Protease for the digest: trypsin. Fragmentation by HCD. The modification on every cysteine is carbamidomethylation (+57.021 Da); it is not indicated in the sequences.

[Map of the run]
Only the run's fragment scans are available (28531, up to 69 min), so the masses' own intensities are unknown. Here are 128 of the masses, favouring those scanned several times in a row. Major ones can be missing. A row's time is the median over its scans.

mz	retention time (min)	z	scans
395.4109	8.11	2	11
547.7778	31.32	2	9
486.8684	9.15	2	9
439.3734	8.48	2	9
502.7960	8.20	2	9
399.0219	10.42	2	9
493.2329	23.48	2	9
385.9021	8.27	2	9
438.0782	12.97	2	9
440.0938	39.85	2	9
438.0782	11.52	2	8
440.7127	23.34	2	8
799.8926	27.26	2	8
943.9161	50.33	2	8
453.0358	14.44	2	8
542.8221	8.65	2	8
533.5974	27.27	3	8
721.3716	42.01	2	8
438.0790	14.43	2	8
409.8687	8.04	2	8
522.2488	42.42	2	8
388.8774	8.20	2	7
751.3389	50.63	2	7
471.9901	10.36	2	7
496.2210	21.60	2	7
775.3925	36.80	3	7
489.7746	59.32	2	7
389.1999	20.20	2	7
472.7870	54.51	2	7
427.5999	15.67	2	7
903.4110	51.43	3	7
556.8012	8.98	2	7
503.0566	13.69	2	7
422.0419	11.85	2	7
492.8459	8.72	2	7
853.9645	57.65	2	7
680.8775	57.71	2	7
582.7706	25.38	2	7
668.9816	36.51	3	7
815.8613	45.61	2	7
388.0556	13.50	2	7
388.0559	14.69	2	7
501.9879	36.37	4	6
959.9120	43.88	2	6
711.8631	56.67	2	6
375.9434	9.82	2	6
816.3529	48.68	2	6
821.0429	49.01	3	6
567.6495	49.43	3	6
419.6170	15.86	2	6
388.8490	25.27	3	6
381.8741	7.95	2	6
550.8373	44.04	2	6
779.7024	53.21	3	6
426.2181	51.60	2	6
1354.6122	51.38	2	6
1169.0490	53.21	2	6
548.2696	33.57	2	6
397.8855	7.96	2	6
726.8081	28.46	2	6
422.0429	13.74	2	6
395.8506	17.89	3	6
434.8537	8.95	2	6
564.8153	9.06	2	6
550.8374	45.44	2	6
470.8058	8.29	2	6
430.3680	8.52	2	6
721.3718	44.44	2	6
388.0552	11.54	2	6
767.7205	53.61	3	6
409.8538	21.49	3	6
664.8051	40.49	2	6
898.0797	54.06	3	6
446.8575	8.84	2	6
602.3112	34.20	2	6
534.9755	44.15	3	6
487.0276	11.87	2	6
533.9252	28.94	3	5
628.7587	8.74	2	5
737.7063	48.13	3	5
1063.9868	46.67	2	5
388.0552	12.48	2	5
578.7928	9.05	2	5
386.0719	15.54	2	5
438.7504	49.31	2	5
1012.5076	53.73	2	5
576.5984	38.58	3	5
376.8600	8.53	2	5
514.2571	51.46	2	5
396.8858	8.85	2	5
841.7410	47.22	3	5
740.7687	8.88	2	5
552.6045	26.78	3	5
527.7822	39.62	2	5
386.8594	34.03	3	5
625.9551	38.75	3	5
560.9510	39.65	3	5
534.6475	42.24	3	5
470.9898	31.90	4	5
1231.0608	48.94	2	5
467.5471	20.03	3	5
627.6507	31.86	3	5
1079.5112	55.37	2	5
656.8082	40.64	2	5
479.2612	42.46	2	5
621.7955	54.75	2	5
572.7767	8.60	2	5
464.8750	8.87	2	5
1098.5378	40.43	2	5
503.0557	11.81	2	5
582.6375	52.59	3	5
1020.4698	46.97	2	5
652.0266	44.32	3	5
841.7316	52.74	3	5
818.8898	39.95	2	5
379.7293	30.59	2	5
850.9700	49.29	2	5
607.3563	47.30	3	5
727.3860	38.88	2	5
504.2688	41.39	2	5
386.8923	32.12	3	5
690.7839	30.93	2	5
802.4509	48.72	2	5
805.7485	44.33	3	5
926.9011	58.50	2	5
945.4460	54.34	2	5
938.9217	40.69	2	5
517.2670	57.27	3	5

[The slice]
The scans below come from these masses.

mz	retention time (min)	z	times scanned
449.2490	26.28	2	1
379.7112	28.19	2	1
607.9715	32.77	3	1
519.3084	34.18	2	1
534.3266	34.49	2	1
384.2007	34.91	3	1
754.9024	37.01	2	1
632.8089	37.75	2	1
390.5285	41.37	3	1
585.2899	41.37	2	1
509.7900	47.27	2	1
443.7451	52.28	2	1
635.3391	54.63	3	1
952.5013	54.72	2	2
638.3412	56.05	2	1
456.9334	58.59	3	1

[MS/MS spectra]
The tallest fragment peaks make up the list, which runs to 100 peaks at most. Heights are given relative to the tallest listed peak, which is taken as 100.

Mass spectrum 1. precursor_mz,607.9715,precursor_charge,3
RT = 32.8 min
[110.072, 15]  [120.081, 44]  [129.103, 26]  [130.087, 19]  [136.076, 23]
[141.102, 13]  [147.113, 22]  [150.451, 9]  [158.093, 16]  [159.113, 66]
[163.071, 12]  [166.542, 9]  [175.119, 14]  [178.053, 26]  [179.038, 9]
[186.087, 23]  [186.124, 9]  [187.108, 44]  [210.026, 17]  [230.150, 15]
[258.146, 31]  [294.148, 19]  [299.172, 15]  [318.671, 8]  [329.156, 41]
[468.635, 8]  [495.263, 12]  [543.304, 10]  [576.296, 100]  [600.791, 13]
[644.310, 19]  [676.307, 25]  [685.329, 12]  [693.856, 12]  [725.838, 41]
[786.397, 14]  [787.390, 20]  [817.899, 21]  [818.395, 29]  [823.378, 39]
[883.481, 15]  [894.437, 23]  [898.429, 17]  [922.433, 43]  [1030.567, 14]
Explained peaks: none
Top candidate: no peptide assigned

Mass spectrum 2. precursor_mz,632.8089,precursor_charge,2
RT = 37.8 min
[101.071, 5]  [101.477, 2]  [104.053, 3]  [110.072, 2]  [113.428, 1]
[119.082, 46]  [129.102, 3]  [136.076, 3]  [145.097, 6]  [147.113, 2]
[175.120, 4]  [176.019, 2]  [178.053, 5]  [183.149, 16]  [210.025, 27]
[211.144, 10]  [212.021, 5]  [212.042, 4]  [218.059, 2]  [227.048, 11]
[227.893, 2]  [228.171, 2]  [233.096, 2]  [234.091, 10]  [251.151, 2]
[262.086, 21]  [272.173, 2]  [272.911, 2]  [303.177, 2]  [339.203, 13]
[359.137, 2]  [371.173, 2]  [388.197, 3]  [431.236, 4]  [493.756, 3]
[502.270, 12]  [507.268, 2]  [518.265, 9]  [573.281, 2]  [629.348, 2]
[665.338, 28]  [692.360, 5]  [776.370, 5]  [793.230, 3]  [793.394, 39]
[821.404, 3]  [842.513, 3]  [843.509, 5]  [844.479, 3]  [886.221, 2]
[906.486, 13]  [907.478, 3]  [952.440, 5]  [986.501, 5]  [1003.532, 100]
Explained peaks:
ion	m/z
y8+	1003.53
y6+	793.39
y5+	665.34
b2+	262.09
internal-PL-CO	183.15
y7+	906.49
internal-PLQ	339.20
y8++	502.27
internal-PL	211.14
a2+	234.09
y4+	518.27
y6-NH3+	776.37
y8-NH3+	986.50
imm Q	101.07
y1+	175.12
y3+	431.24
y8-NH3++	493.76
y6-H2O++	388.20
b3+	359.14
internal-CPL	371.17
y9-H2O++	573.28
y2+	303.18
Top candidate: TCPLQFSQQR
Probability correct: 99%

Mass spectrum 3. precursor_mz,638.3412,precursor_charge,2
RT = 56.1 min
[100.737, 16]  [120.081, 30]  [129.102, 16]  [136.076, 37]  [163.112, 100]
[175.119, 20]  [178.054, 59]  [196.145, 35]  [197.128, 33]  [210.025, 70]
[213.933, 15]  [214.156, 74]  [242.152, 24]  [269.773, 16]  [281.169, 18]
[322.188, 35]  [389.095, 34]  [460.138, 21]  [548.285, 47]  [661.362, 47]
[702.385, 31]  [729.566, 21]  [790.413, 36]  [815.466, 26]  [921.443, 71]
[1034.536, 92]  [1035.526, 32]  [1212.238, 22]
Explained peaks:
ion	m/z
y8+	1034.54
a2+	214.16
y7+	921.44
y4+	548.29
y5+	661.36
y6+	790.41
y2+	322.19
imm F	120.08
b2+	242.15
y1+	175.12
Top candidate: QIIMELPEFR
Probability correct: 99%

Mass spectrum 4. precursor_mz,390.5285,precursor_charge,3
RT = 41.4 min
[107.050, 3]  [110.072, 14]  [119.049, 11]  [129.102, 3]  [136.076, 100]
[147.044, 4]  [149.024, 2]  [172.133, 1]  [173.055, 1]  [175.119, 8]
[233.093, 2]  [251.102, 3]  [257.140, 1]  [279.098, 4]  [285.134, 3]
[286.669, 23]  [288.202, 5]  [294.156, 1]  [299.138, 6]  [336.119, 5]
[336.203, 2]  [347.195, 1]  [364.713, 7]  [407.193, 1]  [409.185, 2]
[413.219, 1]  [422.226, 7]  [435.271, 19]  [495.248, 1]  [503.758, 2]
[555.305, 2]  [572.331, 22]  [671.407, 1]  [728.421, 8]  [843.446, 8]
Explained peaks:
ion	m/z
imm Y	136.08
y4++	286.67
y4+	572.33
y3+	435.27
imm H	110.07
y6+	728.42
y7+	843.45
y1+	175.12
y7++	422.23
y6++	364.71
a2+	299.14
internal-YDG	336.12
y2+	288.20
internal-YD	279.10
internal-YD-CO	251.10
internal-HF	285.13
y8++	503.76
y4-NH3+	555.31
y5++	336.20
internal-DGVH	409.19
y7-H2O++	413.22
y8-NH3++	495.25
internal-HF-CO	257.14
internal-GVH	294.16
internal-DG	173.06
Top candidate: YYDGVHFLR
Probability correct: 99%

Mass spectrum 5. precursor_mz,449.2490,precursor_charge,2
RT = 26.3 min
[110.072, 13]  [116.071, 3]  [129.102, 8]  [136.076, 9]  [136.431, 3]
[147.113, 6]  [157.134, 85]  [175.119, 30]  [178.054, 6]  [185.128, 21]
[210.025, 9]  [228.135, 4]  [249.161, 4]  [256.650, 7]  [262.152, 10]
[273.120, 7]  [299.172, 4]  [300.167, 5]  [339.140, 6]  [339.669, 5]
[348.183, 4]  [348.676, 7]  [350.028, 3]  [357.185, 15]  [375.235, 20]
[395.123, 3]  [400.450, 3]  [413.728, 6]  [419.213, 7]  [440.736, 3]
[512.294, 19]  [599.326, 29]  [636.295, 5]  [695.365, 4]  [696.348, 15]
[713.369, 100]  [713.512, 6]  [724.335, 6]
Explained peaks:
ion	m/z
y6+	713.37
a2+	157.13
y1+	175.12
y5+	599.33
b2+	185.13
y3+	375.24
y4+	512.29
y6-NH3+	696.35
y6++	357.19
imm H	110.07
y2+	262.15
y6-NH3++	348.68
y4++	256.65
internal-NSH	339.14
y7++	413.73
y5++	300.17
b3+	299.17
y6-H2O+	695.37
internal-IN	228.14
y6-H2O++	348.18
precursor-NH3++	440.74
Top candidate: AINSHLSR
Probability correct: 99%

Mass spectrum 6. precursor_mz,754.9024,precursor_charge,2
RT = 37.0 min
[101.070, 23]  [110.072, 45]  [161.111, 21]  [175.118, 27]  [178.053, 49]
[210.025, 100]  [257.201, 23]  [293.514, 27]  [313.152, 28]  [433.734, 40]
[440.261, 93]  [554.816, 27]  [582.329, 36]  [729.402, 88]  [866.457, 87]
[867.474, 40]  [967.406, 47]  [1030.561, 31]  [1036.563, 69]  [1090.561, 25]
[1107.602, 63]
Explained peaks:
ion	m/z
y4+	440.26
y7+	729.40
y8+	866.46
y10+	1036.56
y11+	1107.60
imm H	110.07
y8++	433.73
y6+	582.33
b4-H2O+	313.15
y1+	175.12
y11-NH3+	1090.56
Top candidate: AATSAAGIHFAAPPAR
Probability correct: 90%

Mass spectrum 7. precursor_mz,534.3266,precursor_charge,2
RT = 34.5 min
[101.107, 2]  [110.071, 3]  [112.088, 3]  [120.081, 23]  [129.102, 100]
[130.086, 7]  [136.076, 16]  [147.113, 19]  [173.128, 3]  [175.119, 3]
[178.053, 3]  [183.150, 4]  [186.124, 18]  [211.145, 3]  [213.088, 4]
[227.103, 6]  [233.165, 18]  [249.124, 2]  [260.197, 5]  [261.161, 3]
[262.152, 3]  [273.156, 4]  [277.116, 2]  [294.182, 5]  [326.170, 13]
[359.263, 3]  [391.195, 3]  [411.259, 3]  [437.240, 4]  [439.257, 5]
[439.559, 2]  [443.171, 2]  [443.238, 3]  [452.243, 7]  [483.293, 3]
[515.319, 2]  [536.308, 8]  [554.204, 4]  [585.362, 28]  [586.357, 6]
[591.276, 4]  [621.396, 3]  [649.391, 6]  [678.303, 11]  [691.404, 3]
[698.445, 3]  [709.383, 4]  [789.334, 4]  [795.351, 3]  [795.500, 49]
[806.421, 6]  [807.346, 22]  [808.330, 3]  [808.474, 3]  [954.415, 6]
Explained peaks:
ion	m/z
y1-H2O+	129.10
y7+	795.50
y5+	585.36
y1+	147.11
internal-PEV	326.17
internal-PLPEV	536.31
y1-NH3+	130.09
internal-PLPEVL	649.39
y2+	260.20
internal-LPEV	439.26
internal-PLPE	437.24
b7+	709.38
b3+	273.16
y3+	359.26
y6+	698.45
b5+	483.29
imm K	101.11
Top candidate: SGKPLPEVLK
Probability correct: 99%

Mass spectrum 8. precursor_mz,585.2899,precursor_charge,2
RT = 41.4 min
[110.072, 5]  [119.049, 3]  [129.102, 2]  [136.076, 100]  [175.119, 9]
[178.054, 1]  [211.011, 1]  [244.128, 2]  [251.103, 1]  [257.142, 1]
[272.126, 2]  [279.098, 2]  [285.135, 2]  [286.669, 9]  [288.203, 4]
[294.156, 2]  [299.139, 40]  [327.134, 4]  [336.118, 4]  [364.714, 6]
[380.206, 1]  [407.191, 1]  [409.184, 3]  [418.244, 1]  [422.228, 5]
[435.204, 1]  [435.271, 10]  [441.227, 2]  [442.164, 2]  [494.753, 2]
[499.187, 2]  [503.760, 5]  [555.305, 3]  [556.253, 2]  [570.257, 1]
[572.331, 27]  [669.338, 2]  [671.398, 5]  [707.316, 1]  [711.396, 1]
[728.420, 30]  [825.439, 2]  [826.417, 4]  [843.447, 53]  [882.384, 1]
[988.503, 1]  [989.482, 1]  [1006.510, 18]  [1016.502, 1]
Same neutral mass as scan 4, at another charge and at about the same time. The peaks in common include scan 4's y3+, y4+, y4++, y6+, y6++, y7+, y7++ and y8++.
Explained peaks:
ion	m/z
imm Y	136.08
y7+	843.45
a2+	299.14
y6+	728.42
y4+	572.33
y8+	1006.51
y3+	435.27
y1+	175.12
y4++	286.67
y6++	364.71
y8++	503.76
y7++	422.23
imm H	110.07
y5+	671.40
y2+	288.20
internal-YDG	336.12
b2+	327.13
y7-NH3+	826.42
internal-DGVH	409.18
y4-NH3+	555.31
b3+	442.16
internal-YD	279.10
y7-H2O+	825.44
y8-H2O++	494.75
b4+	499.19
internal-GVH	294.16
internal-GVHF	441.23
internal-DGV	272.13
internal-HF	285.14
y8-NH3+	989.48
internal-HF-CO	257.14
y3-NH3+	418.24
internal-YD-CO	251.10
y6-NH3+	711.40
y8-H2O+	988.50
b7+	882.38
Top candidate: YYDGVHFLR
Probability correct: 99%

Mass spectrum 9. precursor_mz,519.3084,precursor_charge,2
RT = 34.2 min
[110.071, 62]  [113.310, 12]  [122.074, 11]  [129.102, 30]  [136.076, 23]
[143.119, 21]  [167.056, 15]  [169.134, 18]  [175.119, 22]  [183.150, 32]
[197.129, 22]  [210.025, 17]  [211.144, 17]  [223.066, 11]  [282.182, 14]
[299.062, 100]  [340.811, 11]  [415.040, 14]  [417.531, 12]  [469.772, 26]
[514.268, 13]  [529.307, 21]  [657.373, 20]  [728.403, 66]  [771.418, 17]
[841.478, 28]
Explained peaks:
ion	m/z
y7+	728.40
y8+	841.48
y9++	469.77
y1+	175.12
b2+	197.13
y5+	529.31
y6+	657.37
a2+	169.13
internal-PIA	282.18
Top candidate: VPIAQTGPVR
Probability correct: 99%

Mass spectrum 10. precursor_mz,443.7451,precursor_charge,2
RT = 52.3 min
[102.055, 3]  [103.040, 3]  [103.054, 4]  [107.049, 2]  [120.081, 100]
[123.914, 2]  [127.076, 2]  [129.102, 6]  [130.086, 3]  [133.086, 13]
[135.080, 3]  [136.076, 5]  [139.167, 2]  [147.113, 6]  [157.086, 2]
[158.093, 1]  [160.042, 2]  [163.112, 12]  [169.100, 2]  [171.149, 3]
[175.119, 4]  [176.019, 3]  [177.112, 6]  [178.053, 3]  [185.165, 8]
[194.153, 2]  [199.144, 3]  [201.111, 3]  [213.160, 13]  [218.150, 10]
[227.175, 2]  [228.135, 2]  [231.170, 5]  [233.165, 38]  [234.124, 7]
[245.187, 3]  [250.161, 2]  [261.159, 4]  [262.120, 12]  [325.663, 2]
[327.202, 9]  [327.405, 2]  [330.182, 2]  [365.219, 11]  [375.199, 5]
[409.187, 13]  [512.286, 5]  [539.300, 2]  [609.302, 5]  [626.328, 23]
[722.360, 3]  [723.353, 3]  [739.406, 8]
Explained peaks:
ion	m/z
imm F	120.08
a2+	233.17
y5+	626.33
internal-NFF	409.19
internal-NF	262.12
y3+	365.22
y2+	218.15
y6+	739.41
internal-NF-CO	234.12
y1-H2O+	129.10
y1+	147.11
y5-NH3+	609.30
b3+	375.20
y4+	512.29
b2+	261.16
b6-NH3+	723.35
y1-NH3+	130.09
b6-H2O+	722.36
internal-IN	228.14
Top candidate: FINFFAK
Probability correct: 99%

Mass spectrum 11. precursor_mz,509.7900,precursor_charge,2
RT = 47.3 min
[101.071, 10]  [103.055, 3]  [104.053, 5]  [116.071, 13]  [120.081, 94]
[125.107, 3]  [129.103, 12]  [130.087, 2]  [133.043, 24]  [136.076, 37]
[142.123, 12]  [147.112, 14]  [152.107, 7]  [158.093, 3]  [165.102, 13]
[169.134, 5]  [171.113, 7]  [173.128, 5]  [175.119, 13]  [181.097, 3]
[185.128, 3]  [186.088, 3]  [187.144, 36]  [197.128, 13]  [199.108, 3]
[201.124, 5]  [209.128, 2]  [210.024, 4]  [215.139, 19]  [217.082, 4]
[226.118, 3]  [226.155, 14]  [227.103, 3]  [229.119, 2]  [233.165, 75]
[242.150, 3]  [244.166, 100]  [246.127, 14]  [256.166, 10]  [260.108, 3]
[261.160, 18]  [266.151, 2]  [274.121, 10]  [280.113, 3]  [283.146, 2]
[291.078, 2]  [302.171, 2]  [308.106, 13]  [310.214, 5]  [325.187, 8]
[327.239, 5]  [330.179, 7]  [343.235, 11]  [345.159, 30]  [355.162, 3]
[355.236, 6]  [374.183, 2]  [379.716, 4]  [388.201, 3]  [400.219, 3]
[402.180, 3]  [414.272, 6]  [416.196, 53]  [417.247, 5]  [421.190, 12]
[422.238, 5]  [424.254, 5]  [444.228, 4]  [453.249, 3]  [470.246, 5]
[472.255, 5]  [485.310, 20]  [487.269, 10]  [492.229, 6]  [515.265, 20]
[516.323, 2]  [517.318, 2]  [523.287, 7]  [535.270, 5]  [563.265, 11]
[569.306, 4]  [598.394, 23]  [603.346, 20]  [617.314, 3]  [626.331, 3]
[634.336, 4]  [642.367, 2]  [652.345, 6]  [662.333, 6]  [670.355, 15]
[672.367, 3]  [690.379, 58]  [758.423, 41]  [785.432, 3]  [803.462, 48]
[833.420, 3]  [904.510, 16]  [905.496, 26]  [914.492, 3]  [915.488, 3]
Explained peaks:
ion	m/z
y2+	244.17
imm F	120.08
a2+	233.17
internal-CLAA	416.20
y7+	758.42
internal-CLA	345.16
y8+	905.50
imm C(cam)	133.04
y6+	598.39
y5+	485.31
b2+	261.16
y2-H2O+	226.16
y1+	147.11
y1-H2O+	129.10
b3+	421.19
y3+	343.24
internal-LAA	256.17
y4+	414.27
internal-LAAV	355.24
internal-FCLA	492.23
y7++	379.72
internal-AAV	242.15
y8++	453.25
y1-NH3+	130.09
Top candidate: IFCLAAVPK
Probability correct: 99%

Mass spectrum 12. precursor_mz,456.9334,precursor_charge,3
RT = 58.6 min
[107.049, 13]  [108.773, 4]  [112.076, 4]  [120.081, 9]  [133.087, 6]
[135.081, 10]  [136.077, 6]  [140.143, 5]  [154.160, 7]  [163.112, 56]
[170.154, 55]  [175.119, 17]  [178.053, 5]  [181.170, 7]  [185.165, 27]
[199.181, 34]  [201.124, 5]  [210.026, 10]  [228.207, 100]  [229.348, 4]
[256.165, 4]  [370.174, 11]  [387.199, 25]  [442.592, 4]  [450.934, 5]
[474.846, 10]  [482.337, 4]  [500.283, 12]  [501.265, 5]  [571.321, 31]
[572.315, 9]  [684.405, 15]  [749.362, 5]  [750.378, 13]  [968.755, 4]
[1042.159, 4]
Explained peaks:
ion	m/z
y5+	571.32
y3+	387.20
y1+	175.12
y6+	684.41
y4+	500.28
y3-NH3+	370.17
b6+	501.27
precursor-H2O+++	450.93
internal-AAL	256.17
Top candidate: SSAALAALLALPDR
Probability correct: 99%

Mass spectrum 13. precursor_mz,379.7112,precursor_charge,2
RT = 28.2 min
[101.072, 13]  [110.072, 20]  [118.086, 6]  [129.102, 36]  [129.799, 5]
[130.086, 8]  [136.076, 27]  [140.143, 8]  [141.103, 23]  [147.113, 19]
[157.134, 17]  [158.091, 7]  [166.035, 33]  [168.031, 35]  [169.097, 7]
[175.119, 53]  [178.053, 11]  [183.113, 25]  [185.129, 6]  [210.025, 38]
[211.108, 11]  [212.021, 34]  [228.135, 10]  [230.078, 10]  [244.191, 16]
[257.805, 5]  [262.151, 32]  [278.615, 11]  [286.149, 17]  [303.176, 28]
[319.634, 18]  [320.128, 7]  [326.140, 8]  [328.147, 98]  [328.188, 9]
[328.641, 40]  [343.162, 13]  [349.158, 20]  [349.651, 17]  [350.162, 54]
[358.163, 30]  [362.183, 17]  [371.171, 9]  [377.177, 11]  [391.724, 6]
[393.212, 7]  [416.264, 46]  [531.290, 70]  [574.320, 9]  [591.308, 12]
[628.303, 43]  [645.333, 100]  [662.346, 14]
Explained peaks:
ion	m/z
y6+	645.33
y5+	531.29
y1+	175.12
y4+	416.26
y6-NH3+	628.30
y3+	303.18
y3-NH3+	286.15
b3+	343.16
b2-NH3+	211.11
b2+	228.14
y1-NH3+	158.09
Top candidate: LNDLGAR
Probability correct: 85%

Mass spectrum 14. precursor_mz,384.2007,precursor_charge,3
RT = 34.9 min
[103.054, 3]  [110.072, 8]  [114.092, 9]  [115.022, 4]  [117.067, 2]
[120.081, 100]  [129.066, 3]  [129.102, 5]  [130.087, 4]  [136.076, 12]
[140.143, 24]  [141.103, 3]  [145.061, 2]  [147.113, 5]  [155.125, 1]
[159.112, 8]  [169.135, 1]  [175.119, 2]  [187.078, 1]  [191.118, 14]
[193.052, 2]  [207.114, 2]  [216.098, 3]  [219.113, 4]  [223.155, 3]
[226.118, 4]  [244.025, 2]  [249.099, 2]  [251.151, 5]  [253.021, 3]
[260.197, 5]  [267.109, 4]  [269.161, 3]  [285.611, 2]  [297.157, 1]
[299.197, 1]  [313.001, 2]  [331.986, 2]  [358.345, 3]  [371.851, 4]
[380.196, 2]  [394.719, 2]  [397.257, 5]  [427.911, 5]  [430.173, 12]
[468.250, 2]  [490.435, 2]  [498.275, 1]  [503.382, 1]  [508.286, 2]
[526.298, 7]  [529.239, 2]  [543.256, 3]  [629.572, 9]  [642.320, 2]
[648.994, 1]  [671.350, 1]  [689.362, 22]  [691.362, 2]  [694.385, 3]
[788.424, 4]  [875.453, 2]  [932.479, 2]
Explained peaks:
ion	m/z
imm F	120.08
y5+	689.36
a2+	191.12
imm Y	136.08
internal-YEH	430.17
imm H	110.07
y4+	526.30
y3+	397.26
y1-H2O+	129.10
y2+	260.20
internal-HI	251.15
y1+	147.11
b2+	219.11
internal-EH	267.11
y6+	788.42
y1-NH3+	130.09
internal-HI-CO	223.16
internal-AGS	216.10
internal-YEHI	543.26
internal-AG	129.07
internal-GS	145.06
y6++	394.72
internal-EH-H2O	249.10
internal-VYEH	529.24
internal-GS-CO	117.07
y4-H2O+	508.29
y8+	932.48
internal-EHI	380.20
y7+	875.45
y5-H2O+	671.35
Top candidate: FAGSVYEHIK
Probability correct: 99%

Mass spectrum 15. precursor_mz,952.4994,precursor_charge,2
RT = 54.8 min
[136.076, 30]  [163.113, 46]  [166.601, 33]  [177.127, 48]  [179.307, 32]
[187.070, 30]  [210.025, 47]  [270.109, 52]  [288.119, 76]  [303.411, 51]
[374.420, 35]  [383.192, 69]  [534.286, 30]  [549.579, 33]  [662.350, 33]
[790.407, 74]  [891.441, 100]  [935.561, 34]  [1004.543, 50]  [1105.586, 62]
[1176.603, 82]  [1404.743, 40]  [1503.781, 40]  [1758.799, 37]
Explained peaks:
ion	m/z
y10+	891.44
y13+	1176.60
b3+	288.12
y9+	790.41
b4-H2O+	383.19
y12+	1105.59
b3-H2O+	270.11
y11+	1004.54
y15+	1404.74
y16+	1503.78
y7+	662.35
y6+	534.29
b2+	187.07
Top candidate: ADTIVDIATLTGAQGTATGK
Probability correct: 99%

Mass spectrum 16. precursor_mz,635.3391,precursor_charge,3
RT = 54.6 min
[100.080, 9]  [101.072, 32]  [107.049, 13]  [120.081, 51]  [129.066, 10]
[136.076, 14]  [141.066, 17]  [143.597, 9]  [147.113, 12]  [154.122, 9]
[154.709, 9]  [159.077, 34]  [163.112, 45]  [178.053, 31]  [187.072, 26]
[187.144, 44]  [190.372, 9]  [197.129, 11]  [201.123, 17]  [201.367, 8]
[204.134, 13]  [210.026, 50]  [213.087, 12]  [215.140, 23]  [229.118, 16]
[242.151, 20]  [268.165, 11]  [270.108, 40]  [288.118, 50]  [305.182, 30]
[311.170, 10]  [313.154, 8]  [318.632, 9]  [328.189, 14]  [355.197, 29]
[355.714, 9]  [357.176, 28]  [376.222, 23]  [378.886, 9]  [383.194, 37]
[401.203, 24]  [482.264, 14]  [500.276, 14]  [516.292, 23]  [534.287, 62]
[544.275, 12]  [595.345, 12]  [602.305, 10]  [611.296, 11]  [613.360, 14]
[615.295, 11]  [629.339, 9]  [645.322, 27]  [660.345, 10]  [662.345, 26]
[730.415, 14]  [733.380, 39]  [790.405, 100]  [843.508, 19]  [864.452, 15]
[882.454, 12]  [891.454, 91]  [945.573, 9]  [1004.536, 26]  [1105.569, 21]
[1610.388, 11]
The same neutral mass as scan 15, in a different charge state and at about the same time. Shared peaks include that scan's b2+, b3+, y6+, y7+, y9+, y10+, y11+ and y12+.
Explained peaks:
ion	m/z
y9+	790.41
y10+	891.45
y6+	534.29
b3+	288.12
internal-TI-CO	187.14
b3-H2O+	270.11
y8+	733.38
b4-H2O+	383.19
a2+	159.08
imm Q	101.07
y3+	305.18
y7-NH3+	645.32
b2+	187.07
y7+	662.35
y11+	1004.54
b4+	401.20
internal-TI	215.14
y4+	376.22
y12+	1105.57
internal-DI-CO	201.12
internal-DI	229.12
b5-H2O+	482.26
internal-IVD	328.19
b5+	500.28
y2+	204.13
b9-H2O+	882.45
y1+	147.11
b6+	615.30
internal-TI-H2O	197.13
internal-GA	129.07
precursor-H2O+++	629.34
Top candidate: ADTIVDIATLTGAQGTATGK
Probability correct: 99%

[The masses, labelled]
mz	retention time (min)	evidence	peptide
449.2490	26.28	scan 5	AINSHLSR
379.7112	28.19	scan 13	LNDLGAR
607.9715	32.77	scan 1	not assigned
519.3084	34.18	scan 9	VPIAQTGPVR
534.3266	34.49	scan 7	SGKPLPEVLK
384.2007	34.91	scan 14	FAGSVYEHIK
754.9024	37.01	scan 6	AATSAAGIHFAAPPAR
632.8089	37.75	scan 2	TCPLQFSQQR
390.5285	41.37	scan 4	YYDGVHFLR
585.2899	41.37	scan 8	YYDGVHFLR
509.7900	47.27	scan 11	IFCLAAVPK
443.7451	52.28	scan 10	FINFFAK
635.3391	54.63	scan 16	ADTIVDIATLTGAQGTATGK
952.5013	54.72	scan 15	ADTIVDIATLTGAQGTATGK
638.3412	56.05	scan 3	QIIMELPEFR
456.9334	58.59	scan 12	SSAALAALLALPDR